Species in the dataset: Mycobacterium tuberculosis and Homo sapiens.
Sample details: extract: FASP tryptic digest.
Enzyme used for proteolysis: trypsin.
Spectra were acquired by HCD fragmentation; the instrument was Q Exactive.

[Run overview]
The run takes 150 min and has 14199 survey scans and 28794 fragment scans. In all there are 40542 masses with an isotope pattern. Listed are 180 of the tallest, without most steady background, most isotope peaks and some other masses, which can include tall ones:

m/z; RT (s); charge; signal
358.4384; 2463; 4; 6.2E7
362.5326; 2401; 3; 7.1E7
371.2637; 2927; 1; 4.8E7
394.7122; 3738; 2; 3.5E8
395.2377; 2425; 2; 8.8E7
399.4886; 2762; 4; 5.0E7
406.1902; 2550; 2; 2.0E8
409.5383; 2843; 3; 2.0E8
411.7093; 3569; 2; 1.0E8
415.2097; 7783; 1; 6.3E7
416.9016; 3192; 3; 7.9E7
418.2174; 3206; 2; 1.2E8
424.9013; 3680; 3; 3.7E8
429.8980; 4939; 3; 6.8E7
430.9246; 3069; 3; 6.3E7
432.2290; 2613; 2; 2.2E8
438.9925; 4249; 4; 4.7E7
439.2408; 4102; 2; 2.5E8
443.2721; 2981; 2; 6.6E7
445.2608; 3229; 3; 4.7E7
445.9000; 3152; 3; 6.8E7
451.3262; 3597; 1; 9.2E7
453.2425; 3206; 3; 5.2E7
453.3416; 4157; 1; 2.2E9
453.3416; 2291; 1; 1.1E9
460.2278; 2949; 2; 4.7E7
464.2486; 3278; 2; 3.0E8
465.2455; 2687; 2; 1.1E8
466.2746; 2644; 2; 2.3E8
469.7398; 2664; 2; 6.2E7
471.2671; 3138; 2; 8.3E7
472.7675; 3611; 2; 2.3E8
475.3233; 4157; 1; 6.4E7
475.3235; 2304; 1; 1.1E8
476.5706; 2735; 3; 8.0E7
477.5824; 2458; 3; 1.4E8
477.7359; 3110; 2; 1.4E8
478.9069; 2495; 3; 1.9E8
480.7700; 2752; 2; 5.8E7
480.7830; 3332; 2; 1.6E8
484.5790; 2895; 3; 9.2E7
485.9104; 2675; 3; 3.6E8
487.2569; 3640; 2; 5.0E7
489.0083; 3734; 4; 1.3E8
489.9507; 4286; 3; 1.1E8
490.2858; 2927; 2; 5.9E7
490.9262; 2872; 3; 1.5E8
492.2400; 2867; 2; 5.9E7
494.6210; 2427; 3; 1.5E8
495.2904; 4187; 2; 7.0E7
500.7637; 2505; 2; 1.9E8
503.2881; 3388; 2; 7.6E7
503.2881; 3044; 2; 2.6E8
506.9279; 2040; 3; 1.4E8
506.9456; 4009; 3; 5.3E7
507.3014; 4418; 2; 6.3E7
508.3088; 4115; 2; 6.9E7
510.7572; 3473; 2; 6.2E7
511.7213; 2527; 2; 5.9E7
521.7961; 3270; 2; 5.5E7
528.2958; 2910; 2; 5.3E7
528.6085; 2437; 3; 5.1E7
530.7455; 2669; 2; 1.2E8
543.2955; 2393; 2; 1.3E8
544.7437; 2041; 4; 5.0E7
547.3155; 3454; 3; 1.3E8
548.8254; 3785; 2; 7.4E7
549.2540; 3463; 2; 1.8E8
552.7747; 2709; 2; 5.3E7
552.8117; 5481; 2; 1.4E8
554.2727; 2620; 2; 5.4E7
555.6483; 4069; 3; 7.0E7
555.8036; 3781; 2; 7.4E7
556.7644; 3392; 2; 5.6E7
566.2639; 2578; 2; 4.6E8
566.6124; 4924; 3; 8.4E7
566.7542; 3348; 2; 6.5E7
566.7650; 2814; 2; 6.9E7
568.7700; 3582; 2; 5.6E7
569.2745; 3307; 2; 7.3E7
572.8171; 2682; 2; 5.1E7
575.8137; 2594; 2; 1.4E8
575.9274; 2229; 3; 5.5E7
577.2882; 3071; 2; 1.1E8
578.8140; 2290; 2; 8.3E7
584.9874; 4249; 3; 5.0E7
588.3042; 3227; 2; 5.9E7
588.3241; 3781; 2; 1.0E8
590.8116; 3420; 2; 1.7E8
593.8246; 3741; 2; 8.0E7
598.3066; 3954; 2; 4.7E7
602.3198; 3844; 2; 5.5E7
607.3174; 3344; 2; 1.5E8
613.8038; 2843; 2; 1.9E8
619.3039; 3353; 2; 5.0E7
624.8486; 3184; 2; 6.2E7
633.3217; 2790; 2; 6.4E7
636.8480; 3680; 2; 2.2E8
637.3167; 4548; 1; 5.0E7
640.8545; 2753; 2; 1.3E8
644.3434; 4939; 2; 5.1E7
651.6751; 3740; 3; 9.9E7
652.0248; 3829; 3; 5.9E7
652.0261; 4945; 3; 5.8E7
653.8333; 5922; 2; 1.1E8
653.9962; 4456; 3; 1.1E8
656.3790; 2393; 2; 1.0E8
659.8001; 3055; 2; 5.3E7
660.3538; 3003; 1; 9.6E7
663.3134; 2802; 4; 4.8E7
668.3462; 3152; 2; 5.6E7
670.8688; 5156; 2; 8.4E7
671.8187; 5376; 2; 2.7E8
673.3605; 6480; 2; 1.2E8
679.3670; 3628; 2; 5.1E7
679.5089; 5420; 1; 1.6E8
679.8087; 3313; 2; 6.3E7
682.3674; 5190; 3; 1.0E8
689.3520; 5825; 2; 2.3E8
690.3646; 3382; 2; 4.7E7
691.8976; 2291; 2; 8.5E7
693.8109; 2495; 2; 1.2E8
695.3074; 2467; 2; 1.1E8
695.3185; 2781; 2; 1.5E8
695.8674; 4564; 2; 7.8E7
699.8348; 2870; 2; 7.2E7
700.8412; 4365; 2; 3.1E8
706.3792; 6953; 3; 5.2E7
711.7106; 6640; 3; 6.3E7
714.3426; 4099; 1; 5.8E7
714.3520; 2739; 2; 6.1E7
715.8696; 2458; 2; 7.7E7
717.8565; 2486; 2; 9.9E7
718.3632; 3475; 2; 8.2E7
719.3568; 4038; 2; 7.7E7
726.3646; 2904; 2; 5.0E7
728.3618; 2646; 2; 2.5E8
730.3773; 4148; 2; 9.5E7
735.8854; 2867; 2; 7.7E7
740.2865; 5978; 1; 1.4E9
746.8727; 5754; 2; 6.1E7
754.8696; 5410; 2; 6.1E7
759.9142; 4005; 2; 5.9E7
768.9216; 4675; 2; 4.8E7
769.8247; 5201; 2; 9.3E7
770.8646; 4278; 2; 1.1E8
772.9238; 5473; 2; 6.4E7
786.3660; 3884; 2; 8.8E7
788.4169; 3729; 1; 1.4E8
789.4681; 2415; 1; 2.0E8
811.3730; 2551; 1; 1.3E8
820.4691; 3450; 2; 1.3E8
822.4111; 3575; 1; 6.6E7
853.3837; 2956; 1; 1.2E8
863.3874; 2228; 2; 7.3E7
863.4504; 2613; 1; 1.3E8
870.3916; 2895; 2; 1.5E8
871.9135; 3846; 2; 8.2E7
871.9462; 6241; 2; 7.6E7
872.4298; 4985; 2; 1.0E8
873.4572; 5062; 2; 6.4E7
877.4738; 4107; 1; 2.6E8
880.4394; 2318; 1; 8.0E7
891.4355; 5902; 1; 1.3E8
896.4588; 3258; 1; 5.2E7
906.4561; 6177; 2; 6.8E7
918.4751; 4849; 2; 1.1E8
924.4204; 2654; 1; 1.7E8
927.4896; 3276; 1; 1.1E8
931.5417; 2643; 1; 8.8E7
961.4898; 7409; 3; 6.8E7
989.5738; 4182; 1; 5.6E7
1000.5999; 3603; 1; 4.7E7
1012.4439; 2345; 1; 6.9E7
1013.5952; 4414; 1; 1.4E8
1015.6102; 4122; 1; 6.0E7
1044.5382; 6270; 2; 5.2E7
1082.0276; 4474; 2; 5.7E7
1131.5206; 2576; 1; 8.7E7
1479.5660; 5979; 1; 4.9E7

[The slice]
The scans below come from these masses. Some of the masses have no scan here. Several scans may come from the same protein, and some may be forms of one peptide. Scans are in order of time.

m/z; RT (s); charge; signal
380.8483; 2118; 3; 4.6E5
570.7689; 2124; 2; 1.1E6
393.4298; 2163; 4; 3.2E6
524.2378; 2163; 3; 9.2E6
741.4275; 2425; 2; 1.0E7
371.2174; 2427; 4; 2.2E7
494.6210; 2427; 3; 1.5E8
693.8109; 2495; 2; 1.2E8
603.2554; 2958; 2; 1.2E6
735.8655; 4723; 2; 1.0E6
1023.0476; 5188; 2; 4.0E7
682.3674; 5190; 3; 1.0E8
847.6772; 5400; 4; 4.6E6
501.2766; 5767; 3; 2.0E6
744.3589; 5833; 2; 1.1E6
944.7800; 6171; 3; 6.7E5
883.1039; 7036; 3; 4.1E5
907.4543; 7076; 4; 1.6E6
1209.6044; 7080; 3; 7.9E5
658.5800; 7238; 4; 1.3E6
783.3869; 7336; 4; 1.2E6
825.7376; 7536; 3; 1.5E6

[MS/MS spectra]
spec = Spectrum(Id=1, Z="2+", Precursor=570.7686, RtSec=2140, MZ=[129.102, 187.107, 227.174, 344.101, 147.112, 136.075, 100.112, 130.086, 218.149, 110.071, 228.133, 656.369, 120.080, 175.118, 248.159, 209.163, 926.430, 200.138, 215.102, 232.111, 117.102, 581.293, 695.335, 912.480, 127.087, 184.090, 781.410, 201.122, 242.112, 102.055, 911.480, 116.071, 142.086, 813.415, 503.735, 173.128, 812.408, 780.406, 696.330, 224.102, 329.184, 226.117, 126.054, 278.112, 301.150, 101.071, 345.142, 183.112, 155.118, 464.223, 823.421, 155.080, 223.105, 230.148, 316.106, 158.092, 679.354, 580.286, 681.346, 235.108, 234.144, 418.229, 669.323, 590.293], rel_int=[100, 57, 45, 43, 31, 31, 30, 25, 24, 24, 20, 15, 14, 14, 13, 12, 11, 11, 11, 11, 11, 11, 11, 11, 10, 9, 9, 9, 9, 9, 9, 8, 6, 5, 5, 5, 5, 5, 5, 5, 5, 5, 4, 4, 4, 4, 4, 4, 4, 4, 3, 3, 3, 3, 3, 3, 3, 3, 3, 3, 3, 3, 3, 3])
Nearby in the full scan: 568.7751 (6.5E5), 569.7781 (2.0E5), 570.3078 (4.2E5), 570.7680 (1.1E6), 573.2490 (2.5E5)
Fragment annotation: 147.112: y1 +K; 218.149: y2 +A; 418.229: y4 +AE; 581.293: y5 +Y; 695.335: y6 +N; 823.421: y7 +K; 926.430: y8 +C; 215.102: b2 +DV; 129.102: y1-18; 130.086: y1-17; 200.138: y2-18; 201.122: y2-17; 329.184: y3-18; 187.107: a2; 102.055: imm. E; 136.075: imm. Y
Interpretation: DVCKNYAEAK
Est. probability: 99%

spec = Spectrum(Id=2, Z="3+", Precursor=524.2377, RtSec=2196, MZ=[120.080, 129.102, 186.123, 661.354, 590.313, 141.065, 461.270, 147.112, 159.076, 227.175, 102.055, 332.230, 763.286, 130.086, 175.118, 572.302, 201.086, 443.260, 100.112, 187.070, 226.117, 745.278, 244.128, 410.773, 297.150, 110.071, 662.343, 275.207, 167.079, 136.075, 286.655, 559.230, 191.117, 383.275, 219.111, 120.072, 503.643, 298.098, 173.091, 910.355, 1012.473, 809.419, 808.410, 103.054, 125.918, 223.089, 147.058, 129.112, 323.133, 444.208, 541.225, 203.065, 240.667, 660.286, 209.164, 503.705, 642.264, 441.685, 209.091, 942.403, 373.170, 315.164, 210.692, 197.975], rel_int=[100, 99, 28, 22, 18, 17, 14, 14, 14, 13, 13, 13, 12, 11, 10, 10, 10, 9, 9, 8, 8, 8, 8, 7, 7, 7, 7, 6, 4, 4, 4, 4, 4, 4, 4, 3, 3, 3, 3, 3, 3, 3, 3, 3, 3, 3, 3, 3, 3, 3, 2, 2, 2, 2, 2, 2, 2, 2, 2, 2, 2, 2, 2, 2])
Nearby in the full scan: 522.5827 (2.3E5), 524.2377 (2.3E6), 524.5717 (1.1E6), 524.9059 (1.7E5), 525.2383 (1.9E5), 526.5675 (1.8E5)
Fragment annotation: 147.112: y1 +K; 275.207: y2 +K; 332.230: y3 +G; 461.270: y4 +E; 590.313: y5 +E; 661.354: y6 +A; 808.410: y7 +F; 1012.473: y9 +TC; 187.070: b2 +AD; 559.230: b5 +DKE; 660.286: b6 +T; 763.286: b7 +C; 910.355: b8 +F; 129.102: y1-18; 130.086: y1-17; 443.260: y4-18; 572.302: y5-18; 286.655: y5-18(2+); 541.225: b5-18; 642.264: b6-18; 745.278: b7-18; 159.076: a2; 173.091: int(AE-28); 186.123: int(GK); 191.117: int(FA-28); 201.086: int(AE); 219.111: int(FA); 244.128: int(DK); 315.164: int(EGK); 373.170: int(DKE); 444.208: int(EEGK); 102.055: imm. E; 120.080: imm. F
Interpretation: ADDKETCFAEEGKK
Est. probability: 99%

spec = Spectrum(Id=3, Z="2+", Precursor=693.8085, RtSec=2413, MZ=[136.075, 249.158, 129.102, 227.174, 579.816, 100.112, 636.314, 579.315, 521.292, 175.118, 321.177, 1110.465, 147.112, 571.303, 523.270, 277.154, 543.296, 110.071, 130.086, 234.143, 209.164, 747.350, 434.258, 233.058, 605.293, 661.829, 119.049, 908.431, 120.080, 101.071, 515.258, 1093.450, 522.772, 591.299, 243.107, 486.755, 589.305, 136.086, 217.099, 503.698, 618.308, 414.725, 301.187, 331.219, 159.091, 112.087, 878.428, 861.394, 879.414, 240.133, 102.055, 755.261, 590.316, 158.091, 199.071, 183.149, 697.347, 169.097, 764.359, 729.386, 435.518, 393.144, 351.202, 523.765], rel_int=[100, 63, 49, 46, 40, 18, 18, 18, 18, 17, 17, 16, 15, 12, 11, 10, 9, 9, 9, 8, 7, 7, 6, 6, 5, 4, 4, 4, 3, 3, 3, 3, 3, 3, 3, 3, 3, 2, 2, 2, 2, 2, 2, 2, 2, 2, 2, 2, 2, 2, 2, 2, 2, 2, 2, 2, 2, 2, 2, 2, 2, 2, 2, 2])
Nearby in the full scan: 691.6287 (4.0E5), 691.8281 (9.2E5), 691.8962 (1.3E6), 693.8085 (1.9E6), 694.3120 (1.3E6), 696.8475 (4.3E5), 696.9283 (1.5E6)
Fragment annotation: 147.112: y1 +K; 234.143: y2 +S; 321.177: y3 +S; 434.258: y4 +I; 521.292: y5 +S; 636.314: y6 +D; 878.428: y8 +NQ; 1110.465: y10 +CE; 277.154: b2 +YI; 129.102: y1-18; 130.086: y1-17; 618.308: y6-18; 747.350: y7-17; 861.394: y8-17; 1093.450: y10-17; 249.158: a2; 217.099: int(IC); 233.058: int(CE); 243.107: int(NQ); 101.071: imm. Q; 102.055: imm. E; 136.075: imm. Y
Interpretation: YICENQDSISSK
Est. probability: 99%

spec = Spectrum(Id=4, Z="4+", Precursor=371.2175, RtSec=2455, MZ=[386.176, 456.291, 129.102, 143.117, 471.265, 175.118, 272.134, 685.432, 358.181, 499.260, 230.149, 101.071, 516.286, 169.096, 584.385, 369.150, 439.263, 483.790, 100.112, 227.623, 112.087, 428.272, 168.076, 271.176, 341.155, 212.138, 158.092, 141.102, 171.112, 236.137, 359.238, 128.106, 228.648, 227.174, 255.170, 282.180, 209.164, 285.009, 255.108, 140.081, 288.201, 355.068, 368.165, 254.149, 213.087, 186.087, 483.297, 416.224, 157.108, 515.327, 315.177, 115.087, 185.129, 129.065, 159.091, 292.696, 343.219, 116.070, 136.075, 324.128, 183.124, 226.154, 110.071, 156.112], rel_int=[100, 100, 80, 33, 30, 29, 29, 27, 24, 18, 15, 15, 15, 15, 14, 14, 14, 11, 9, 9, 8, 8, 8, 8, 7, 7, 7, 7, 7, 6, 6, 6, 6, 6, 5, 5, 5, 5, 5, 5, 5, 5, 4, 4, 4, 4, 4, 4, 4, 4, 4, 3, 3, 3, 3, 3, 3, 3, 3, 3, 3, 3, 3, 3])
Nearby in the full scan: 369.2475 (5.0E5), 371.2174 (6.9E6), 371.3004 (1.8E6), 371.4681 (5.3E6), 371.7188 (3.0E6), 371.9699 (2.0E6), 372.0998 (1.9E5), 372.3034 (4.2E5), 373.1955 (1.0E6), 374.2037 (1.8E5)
Fragment annotation: 175.118: y1 +R; 288.201: y2 +I; 359.238: y3 +A; 456.291: y4 +P; 228.648: y4(2+); 584.385: y5 +K; 292.696: y5(2+); 685.432: y6 +T; 343.219: y6(2+); 428.272: y8(2+) +GI; 272.134: b2 +RD; 386.176: b3 +N; 499.260: b4 +I; 157.108: y1-18; 158.092: y1-17; 271.176: y2-17; 439.263: y4-17; 483.297: y9-18(2+); 483.790: y9-17(2+); 255.108: b2-17; 368.165: b3-18; 369.150: b3-17; 358.181: a3; 471.265: a4; 141.102: int(PA-28); 143.117: int(GI-28); 169.096: int(PA); 171.112: int(GI); 185.129: int(AI); 186.087: int(QG); 212.138: int(TK-18); 226.154: int(KP); 230.149: int(TK); 282.180: int(PAI); 101.071: imm. Q; 112.087: imm. R-17
Interpretation: RDNIQGITKPAIR
Est. probability: 99%

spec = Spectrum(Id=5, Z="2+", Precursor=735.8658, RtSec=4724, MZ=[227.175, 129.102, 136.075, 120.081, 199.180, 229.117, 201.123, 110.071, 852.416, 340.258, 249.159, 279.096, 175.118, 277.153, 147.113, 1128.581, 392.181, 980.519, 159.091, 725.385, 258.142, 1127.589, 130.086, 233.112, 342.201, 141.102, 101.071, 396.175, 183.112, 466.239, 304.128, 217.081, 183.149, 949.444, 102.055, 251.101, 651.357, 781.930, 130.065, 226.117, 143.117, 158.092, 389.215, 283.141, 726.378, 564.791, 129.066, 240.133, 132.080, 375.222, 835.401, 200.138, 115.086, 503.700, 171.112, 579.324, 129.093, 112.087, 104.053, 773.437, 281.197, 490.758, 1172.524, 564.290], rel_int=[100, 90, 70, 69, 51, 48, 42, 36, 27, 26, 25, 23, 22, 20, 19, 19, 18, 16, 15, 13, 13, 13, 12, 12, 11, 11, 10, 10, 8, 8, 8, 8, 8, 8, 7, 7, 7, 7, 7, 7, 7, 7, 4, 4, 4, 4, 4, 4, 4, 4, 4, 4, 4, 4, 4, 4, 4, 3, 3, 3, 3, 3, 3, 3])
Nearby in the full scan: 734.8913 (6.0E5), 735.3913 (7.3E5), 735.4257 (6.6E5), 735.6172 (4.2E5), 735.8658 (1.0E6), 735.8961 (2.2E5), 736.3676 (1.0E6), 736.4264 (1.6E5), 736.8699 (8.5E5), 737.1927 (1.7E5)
Fragment annotation: 147.113: y1 +K; 375.222: y3 +VE; 1172.524: y10; 200.138: b2 +KA; 949.444: b9; 129.102: y1-18; 130.086: y1-17; 258.142: y2-18; 183.112: b2-17; 281.197: b3-18; 102.055: imm. E; 104.053: imm. M; 120.081: imm. F
Interpretation: KAVMDDFAAFVEK
Est. probability: 60%

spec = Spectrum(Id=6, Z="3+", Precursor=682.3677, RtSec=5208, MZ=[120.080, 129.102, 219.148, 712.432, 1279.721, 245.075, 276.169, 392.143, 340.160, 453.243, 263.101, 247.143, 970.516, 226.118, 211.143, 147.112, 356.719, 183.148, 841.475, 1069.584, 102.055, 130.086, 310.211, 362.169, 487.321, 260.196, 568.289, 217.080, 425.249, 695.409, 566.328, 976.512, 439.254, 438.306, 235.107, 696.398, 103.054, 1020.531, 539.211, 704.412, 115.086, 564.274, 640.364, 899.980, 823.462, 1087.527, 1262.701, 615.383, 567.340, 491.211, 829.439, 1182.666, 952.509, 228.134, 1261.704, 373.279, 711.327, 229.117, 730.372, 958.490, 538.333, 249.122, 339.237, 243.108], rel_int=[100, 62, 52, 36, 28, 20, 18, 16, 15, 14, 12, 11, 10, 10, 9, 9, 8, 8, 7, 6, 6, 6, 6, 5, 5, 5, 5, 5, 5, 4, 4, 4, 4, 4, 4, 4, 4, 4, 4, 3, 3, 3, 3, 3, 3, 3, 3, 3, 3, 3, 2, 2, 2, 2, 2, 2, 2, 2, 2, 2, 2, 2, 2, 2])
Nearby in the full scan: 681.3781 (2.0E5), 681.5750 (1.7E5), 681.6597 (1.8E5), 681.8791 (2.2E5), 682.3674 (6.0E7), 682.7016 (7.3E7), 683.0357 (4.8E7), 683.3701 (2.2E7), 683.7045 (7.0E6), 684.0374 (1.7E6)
Fragment annotation: 147.112: y1 +K; 260.196: y2 +I; 373.279: y3 +L; 487.321: y4 +N; 615.383: y5 +Q; 712.432: y6 +P; 356.719: y6(2+); 841.475: y7 +E; 970.516: y8 +E; 1069.584: y9 +V; 1182.666: y10 +L; 1279.721: y11 +P; 640.364: y11(2+); 704.412: y12(2+) +K; 899.980: y15(2+) +DEF; 247.143: b2 +VF; 362.169: b3 +D; 491.211: b4 +E; 976.512: b8; 129.102: y1-18; 130.086: y1-17; 695.409: y6-17; 823.462: y7-18; 952.509: y8-18; 1261.704: y11-18; 1262.701: y11-17; 958.490: b8-18; 219.148: a2; 183.148: int(PL-28); 211.143: int(PL); 217.080: int(DE-28); 226.118: int(PQ); 228.134: int(NL); 229.117: int(VE); 235.107: int(FD-28); 243.108: int(QN); 245.075: int(DE); 263.101: int(FD); 276.169: int(FK); 310.211: int(PLV); 339.237: int(KPL); 340.160: int(PQN); 392.143: int(FDE); 438.306: int(KPLV); 439.254: int(PLVE); 453.243: int(PQNL); 539.211: int(FDEF); 566.328: int(PQNLI); 102.055: imm. E; 120.080: imm. F
Interpretation: VFDEFKPLVEEPQNLIK
Est. probability: 99%

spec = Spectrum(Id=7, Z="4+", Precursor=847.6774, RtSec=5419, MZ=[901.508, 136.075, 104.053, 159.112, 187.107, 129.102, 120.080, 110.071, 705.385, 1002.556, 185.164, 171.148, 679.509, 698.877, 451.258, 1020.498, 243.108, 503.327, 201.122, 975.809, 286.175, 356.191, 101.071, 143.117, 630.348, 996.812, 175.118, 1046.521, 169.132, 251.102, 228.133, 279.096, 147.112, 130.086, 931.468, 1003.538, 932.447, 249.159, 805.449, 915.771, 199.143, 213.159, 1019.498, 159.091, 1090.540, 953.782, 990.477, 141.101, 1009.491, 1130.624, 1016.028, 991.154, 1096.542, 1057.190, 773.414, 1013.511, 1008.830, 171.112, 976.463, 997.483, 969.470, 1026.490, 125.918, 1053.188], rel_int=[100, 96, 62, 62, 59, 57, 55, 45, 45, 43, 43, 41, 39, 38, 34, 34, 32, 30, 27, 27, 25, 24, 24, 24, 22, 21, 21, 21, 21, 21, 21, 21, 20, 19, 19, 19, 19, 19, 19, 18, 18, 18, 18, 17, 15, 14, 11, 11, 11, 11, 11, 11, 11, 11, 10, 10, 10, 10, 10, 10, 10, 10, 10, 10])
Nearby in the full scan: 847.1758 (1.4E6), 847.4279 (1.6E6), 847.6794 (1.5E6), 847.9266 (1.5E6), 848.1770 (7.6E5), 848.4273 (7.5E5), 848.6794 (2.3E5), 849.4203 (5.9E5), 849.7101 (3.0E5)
Fragment annotation: 147.112: y1 +K; 503.327: y4 +RVT; 705.385: y6 +SD; 901.508: y8 +PV; 451.258: y8(2+); 1002.556: y9 +T; 630.348: y11(2+) +EK; 698.877: y12(2+) +H; 129.102: y1-18; 130.086: y1-17; 286.175: int(SVV); 356.191: int(LNQ); 101.071: imm. Q; 104.053: imm. M; 110.071: imm. H; 136.075: imm. Y
Interpretation: MPCAEDYLSVVLNQLCVLHEKTPVSDRVTK
Est. probability: 60%

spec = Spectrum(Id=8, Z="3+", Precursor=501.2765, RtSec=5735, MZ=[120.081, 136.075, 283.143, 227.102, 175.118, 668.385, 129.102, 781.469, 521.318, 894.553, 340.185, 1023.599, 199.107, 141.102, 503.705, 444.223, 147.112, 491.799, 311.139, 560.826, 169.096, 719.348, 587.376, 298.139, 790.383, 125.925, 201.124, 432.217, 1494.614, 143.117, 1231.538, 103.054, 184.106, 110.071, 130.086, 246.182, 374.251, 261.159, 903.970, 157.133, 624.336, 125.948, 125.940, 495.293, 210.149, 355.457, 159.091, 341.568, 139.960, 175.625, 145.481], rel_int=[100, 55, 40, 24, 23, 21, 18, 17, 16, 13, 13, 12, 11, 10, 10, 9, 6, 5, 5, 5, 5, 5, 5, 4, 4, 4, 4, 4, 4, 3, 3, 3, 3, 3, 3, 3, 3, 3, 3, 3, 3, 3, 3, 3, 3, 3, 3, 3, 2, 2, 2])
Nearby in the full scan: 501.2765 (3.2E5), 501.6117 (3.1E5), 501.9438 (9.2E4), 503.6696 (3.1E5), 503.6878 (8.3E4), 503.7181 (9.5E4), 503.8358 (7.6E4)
Fragment annotation: 175.118: y1 +R; 374.251: y3 +AK; 521.318: y4 +F; 261.159: y4(2+); 668.385: y5 +F; 781.469: y6 +L; 894.553: y7 +L; 1023.599: y8 +E; 560.826: y9(2+) +P; 311.139: b2 +FY; 283.143: a2; 141.102: int(AP-28); 169.096: int(AP); 199.107: int(PE-28); 227.102: int(PE); 298.139: int(APE); 340.185: int(PEL); 120.081: imm. F; 136.075: imm. Y
Interpretation: FYAPELLFFAKR
Est. probability: 99%

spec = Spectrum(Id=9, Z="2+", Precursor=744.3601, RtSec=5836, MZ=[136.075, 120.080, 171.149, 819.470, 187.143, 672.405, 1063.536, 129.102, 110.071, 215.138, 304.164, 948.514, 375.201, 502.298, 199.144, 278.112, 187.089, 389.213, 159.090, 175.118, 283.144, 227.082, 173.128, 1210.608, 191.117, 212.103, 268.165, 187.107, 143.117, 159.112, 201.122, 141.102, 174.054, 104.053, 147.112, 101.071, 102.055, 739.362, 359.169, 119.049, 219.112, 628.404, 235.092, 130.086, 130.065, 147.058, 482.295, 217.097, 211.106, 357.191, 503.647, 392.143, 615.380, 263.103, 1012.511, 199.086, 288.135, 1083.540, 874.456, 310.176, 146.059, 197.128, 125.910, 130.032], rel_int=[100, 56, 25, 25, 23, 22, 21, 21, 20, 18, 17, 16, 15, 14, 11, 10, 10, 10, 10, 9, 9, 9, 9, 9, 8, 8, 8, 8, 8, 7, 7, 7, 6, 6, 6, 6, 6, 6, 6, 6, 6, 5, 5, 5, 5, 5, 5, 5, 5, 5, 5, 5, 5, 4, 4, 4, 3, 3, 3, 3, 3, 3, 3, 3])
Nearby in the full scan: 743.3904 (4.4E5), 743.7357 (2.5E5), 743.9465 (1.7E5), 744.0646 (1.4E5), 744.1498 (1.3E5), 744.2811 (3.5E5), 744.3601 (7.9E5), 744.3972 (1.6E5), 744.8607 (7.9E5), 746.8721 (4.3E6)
Fragment annotation: 389.213: y3 +RDV; 502.298: y4 +I; 615.380: y5 +I; 672.405: y6 +G; 819.470: y7 +F; 948.514: y8 +E; 1063.536: y9 +D; 1210.608: y10 +F; 278.112: b3 +GGY; 263.103: int(FD); 392.143: int(FDE); 102.055: imm. E; 120.080: imm. F; 136.075: imm. Y
Interpretation: GGYFDEFGIIRDV
Est. probability: 99%

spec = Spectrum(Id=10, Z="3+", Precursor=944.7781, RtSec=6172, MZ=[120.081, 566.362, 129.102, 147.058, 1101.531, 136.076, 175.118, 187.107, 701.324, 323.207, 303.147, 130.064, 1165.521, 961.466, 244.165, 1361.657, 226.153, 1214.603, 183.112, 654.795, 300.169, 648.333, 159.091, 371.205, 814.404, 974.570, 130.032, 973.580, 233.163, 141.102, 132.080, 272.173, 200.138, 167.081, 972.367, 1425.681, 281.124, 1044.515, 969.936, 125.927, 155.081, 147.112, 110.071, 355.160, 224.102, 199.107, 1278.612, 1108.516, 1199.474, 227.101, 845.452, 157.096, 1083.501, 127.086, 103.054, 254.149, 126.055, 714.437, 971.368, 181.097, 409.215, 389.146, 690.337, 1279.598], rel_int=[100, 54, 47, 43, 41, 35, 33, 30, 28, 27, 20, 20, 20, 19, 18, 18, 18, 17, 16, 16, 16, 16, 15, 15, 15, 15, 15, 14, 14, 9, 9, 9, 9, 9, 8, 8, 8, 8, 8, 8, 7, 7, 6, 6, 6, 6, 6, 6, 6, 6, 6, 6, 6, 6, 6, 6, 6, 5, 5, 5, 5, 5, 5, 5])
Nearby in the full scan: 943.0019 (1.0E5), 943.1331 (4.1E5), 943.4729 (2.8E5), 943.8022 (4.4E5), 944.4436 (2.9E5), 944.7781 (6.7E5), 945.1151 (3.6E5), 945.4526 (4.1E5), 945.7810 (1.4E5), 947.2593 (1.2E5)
Fragment annotation: 175.118: y1 +R; 409.215: y3 +YA; 701.324: y5 +YE; 814.404: y6 +L; 961.466: y7 +F; 1108.516: y8 +M(+15.99); 1165.521: y9 +G; 1278.612: y10 +L; 1425.681: y11 +F; 1101.531: y18(2+); 389.146: b3 +DVC(+71.04); 654.795: b11(2+); 1044.515: y8-64; 187.107: a2; 120.081: imm. F; 136.076: imm. Y
Interpretation: DVC(+71.04)KNYAEAKDVFLGM(+15.99)FLYEYAR
Est. probability: 70%

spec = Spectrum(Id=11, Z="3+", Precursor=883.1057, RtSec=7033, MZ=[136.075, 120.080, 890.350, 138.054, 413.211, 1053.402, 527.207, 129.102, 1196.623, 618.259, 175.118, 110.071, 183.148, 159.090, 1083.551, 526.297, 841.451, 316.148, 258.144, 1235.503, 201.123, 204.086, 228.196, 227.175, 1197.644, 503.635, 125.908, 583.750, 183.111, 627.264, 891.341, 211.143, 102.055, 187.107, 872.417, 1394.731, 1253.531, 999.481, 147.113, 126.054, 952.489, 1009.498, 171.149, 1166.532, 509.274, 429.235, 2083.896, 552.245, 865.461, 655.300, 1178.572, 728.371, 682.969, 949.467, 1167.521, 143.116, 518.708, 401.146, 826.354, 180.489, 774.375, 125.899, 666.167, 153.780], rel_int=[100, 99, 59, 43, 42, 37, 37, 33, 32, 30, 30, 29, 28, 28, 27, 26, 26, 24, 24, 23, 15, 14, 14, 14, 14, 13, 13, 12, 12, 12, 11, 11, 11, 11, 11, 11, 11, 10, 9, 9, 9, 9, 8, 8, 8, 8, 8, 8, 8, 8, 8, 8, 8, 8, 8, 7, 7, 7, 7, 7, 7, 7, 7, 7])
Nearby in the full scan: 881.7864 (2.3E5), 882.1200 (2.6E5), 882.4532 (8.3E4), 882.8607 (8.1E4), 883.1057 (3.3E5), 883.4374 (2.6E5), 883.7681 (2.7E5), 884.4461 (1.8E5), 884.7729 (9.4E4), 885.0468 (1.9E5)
Fragment annotation: 147.113: y1 +K; 413.211: y3 +HE; 526.297: y4 +L; 728.371: y6 +CV; 841.451: y7 +L; 1083.551: y9 +NQ; 1196.623: y10 +L; 890.350: b7; 1053.402: b8 +Y; 527.207: b8(2+); 583.750: b9(2+) +L; 1253.531: b10 +S; 627.264: b10(2+); 129.102: y1-18; 258.144: y2-18; 509.274: y4-17; 952.489: y8-17; 1235.503: b10-18; 618.259: b10-18(2+); 774.375: b13-17(2+); 183.111: int(LS-18); 187.107: int(SV); 201.123: int(LS); 102.055: imm. E; 110.071: imm. H; 136.075: imm. Y
Interpretation: RM(+15.99)PC(+71.04)AEDYLSVVLNQLCVLHEK
Est. probability: 65%

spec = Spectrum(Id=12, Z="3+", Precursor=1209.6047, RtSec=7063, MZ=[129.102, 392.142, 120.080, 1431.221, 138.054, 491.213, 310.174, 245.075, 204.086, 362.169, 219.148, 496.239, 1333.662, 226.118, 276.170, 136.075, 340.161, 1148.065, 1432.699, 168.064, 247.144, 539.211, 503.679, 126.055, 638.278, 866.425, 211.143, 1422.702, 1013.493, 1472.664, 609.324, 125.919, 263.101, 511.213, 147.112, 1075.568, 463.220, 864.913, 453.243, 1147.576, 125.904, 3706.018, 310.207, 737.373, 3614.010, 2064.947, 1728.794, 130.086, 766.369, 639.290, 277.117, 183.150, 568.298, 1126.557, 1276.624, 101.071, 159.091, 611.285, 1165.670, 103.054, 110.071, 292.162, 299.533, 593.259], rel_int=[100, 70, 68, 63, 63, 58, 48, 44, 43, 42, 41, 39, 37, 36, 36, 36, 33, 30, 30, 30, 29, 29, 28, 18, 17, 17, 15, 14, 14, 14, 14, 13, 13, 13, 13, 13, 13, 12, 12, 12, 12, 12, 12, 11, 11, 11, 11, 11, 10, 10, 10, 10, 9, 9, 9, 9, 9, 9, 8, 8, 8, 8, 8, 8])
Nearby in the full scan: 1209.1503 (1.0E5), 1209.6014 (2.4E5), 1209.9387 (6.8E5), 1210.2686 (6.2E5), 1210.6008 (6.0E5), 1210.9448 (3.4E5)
Compared with scan 6, this peptide measures about 1581.71 Da heavier. The peaks in common include that scan's b2, b3, b4 and y1. Shifted by that mass, divided by the ion's charge: scan 6's y6(2+) to 1147.576 (y19(2+) here), y11(2+) to 1431.221 (y24(2+) here).
Fragment annotation: 147.112: y1 +K; 310.174: y2 +Y; 496.239: y4 +GE; 609.324: y5 +L; 737.373: y6 +Q; 866.425: y7 +E; 1013.493: y8 +F; 1126.557: y9 +L; 1472.664: y12 +NCE; 1728.794: y14 +KQ; 864.913: y14(2+); 1147.576: y19(2+); 1276.624: y21(2+) +EE; 1431.221: y24(2+) +PLV; 247.144: b2 +VF; 362.169: b3 +D; 491.213: b4 +E; 638.278: b5 +F; 766.369: b6 +K; 1075.568: b9 +PLV; 1333.662: b11 +EE; 129.102: y1-18; 130.086: y1-17; 292.162: y2-18; 1422.702: y24-17(2+); 219.148: a2; 463.220: a4; 183.150: int(PL-28); 211.143: int(PL); 226.118: int(PQ); 245.075: int(DE); 263.101: int(FD); 276.170: int(FK); 277.117: int(EF); 340.161: int(PQN); 392.142: int(FDE); 453.243: int(PQNL); 539.211: int(FDEF); 568.298: int(PLVEE); 101.071: imm. Q; 120.080: imm. F; 136.075: imm. Y
Interpretation: VFDEFKPLVEEPQNLIKQNCELFEQLGEYK
Est. probability: 99%

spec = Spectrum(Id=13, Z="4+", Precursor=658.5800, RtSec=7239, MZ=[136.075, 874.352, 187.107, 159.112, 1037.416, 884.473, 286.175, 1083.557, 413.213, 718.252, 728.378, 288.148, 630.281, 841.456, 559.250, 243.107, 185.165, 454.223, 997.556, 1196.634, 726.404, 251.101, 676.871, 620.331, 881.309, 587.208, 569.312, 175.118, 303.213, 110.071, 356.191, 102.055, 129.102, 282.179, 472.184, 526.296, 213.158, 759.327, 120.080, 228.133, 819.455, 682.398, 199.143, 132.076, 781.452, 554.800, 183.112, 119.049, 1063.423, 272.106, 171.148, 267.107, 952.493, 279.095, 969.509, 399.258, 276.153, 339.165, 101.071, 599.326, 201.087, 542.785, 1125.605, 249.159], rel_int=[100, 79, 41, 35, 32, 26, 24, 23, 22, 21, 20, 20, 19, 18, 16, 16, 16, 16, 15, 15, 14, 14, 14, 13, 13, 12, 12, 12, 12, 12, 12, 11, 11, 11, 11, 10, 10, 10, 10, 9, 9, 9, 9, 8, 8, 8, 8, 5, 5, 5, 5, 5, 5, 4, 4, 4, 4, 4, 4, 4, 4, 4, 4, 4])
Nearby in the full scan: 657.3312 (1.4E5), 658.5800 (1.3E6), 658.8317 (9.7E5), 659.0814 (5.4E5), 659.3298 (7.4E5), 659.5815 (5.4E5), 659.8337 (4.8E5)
Fragment annotation: 276.153: y2 +EK; 413.213: y3 +H; 526.296: y4 +L; 728.378: y6 +CV; 841.456: y7 +L; 969.509: y8 +Q; 1083.557: y9 +N; 1196.634: y10 +L; 288.148: b2 +RM; 559.250: b4 +PC(+71.04); 630.281: b5 +A; 759.327: b6 +E; 874.352: b7 +D; 1037.416: b8 +Y; 129.102: y1-18; 159.112: int(SV-28); 171.148: int(VV-28); 185.165: int(VL-28); 187.107: int(SV); 199.143: int(VV); 201.087: int(AE); 213.158: int(VL); 228.133: int(LN); 243.107: int(NQ); 251.101: int(DY-28); 267.107: int(HE); 272.106: int(PC(+71.04)); 279.095: int(DY); 286.175: int(SVV); 356.191: int(LNQ); 399.258: int(LSVV); 472.184: int(PC(+71.04)AE); 587.208: int(PC(+71.04)AED); 101.071: imm. Q; 102.055: imm. E; 110.071: imm. H; 136.075: imm. Y
Interpretation: RMPC(+71.04)AEDYLSVVLNQLCVLHEK
Est. probability: 75%

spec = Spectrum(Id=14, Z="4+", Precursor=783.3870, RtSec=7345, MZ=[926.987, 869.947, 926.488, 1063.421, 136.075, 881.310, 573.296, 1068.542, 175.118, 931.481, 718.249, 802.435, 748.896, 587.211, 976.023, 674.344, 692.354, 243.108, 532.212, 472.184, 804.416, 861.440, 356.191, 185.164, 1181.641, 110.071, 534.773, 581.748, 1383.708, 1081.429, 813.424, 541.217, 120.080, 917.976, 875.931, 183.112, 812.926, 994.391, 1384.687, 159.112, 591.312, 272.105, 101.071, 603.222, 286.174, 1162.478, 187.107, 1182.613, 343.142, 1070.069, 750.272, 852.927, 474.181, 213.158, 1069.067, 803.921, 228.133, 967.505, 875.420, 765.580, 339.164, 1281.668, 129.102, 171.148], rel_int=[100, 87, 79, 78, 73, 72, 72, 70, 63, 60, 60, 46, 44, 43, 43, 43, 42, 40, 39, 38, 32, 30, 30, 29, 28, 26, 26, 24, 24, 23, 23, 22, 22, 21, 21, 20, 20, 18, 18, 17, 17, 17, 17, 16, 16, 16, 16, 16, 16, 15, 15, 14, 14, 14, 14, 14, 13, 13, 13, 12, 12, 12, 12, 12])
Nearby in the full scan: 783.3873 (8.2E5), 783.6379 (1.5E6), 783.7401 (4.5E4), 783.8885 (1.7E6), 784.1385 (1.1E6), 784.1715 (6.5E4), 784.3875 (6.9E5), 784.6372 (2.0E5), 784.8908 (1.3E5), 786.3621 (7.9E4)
Fragment annotation: 175.118: y1 +R; 573.296: y5; 674.344: y6 +T; 802.435: y7 +K; 931.481: y8 +E; 1068.542: y9 +H; 534.773: y9(2+); 591.312: y10(2+) +L; 1383.708: y12 +CV; 692.354: y12(2+); 748.896: y13(2+) +L; 812.926: y14(2+) +Q; 869.947: y15(2+) +N; 926.488: y16(2+) +L; 976.023: y17(2+) +V; 1069.067: y19(2+) +SV; 474.181: b4; 603.222: b5 +E; 718.249: b6 +D; 881.310: b7 +Y; 994.391: b8 +L; 1081.429: b9 +S; 803.921: y14-18(2+); 804.416: y14-17(2+); 861.440: y15-17(2+); 917.976: y16-17(2+); 967.505: y17-17(2+); 1063.421: b9-18; 1162.478: b10-18; 159.112: int(SV-28); 185.164: int(VL-28); 187.107: int(SV); 213.158: int(VL); 228.133: int(LN); 243.108: int(NQ); 272.105: int(PC(+71.04)); 286.174: int(SVV); 343.142: int(PC(+71.04)A); 356.191: int(LNQ); 472.184: int(PC(+71.04)AE); 587.211: int(PC(+71.04)AED); 750.272: int(PC(+71.04)AEDY); 101.071: imm. Q; 110.071: imm. H; 136.075: imm. Y; 813.424: y14(2+) iso1; 926.987: y16(2+) iso1
Interpretation: MPC(+71.04)AEDYLSVVLNQLCVLHEKTPVSDR
Est. probability: 55%
Alternative assignments: PMC(+71.04)AEDYLSVVLNQLCVLHEKTPVSDR (confidence 5%)

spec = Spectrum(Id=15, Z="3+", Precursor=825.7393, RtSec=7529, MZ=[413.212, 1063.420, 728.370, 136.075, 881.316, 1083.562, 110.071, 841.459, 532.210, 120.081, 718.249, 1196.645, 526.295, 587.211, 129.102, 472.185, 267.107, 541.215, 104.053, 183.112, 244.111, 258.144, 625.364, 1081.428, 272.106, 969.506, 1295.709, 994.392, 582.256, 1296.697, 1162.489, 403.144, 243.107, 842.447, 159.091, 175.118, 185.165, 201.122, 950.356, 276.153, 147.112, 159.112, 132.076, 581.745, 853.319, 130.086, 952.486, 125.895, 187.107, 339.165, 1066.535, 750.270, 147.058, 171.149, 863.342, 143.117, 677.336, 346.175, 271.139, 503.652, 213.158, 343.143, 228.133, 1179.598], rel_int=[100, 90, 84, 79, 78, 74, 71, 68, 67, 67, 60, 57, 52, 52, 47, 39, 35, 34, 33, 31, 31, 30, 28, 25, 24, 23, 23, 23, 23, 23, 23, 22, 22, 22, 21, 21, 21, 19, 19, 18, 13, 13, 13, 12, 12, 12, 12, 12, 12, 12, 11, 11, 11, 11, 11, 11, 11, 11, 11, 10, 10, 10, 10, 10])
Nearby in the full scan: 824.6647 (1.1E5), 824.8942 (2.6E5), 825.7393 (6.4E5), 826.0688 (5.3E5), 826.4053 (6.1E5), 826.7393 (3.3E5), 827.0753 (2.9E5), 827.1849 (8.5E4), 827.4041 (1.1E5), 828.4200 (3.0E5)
Fragment annotation: 147.112: y1 +K; 276.153: y2 +E; 413.212: y3 +H; 526.295: y4 +L; 625.364: y5 +V; 728.370: y6 +C; 841.459: y7 +L; 969.506: y8 +Q; 1083.562: y9 +N; 1196.645: y10 +L; 1295.709: y11 +V; 403.144: b3 +MPC(+71.04); 718.249: b6 +AED; 881.316: b7 +Y; 994.392: b8 +L; 1081.428: b9 +S; 129.102: y1-18; 130.086: y1-17; 258.144: y2-18; 952.486: y8-17; 1066.535: y9-17; 1179.598: y10-17; 1063.420: b9-18; 1162.489: b10-18; 853.319: a7; 159.112: int(SV-28); 183.112: int(LS-18); 185.165: int(VL-28); 187.107: int(SV); 201.122: int(LS); 213.158: int(VL); 228.133: int(LN); 243.107: int(NQ); 244.111: int(PC(+71.04)-28); 267.107: int(HE); 272.106: int(PC(+71.04)); 343.143: int(PC(+71.04)A); 472.185: int(PC(+71.04)AE); 587.211: int(PC(+71.04)AED); 750.270: int(PC(+71.04)AEDY); 104.053: imm. M; 110.071: imm. H; 136.075: imm. Y
Interpretation: MPC(+71.04)AEDYLSVVLNQLCVLHEK
Est. probability: 65%

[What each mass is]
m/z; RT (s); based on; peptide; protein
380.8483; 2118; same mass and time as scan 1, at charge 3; DVCKNYAEAK; ALB
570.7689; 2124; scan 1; DVCKNYAEAK; ALB
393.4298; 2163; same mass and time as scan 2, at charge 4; ADDKETCFAEEGKK; ALB
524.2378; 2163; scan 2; ADDKETCFAEEGKK; ALB
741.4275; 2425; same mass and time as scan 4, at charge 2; RDNIQGITKPAIR; H4C1
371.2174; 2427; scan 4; RDNIQGITKPAIR; H4C1
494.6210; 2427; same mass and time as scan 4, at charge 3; RDNIQGITKPAIR; H4C1
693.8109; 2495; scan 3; YICENQDSISSK; ALB
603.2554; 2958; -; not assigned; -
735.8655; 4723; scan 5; KAVMDDFAAFVEK (uncertain); ALB, if the peptide is right
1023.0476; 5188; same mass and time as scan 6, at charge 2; VFDEFKPLVEEPQNLIK; ALB
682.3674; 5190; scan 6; VFDEFKPLVEEPQNLIK; ALB
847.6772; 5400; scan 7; MPCAEDYLSVVLNQLCVLHEKTPVSDRVTK (uncertain); ALB, if the peptide is right
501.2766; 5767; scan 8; FYAPELLFFAKR; ALB
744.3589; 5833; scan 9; GGYFDEFGIIRDV; G6PD
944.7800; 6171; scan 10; DVC(+71.04)KNYAEAKDVFLGM(+15.99)FLYEYAR (uncertain); ALB, if the peptide is right
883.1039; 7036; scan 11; RM(+15.99)PC(+71.04)AEDYLSVVLNQLCVLHEK (uncertain); ALB, if the peptide is right
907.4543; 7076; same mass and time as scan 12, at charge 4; VFDEFKPLVEEPQNLIKQNCELFEQLGEYK; ALB
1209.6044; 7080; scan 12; VFDEFKPLVEEPQNLIKQNCELFEQLGEYK; ALB
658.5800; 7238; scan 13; RMPC(+71.04)AEDYLSVVLNQLCVLHEK (uncertain); ALB, if the peptide is right
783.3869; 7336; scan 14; MPC(+71.04)AEDYLSVVLNQLCVLHEKTPVSDR (uncertain); ALB, if the peptide is right
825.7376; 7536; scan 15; MPC(+71.04)AEDYLSVVLNQLCVLHEK (uncertain); ALB, if the peptide is right

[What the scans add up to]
- Scans 1, 2, 3, 6, 8 and 12: 6 peptides of Albumin (ALB, P02768). These scans cover residues 173-184, 287-298, 338-347, 397-426 and 585-598 of its 609 residues. Scans 5, 7, 10, 11, 13, 14 and 15 may belong here too.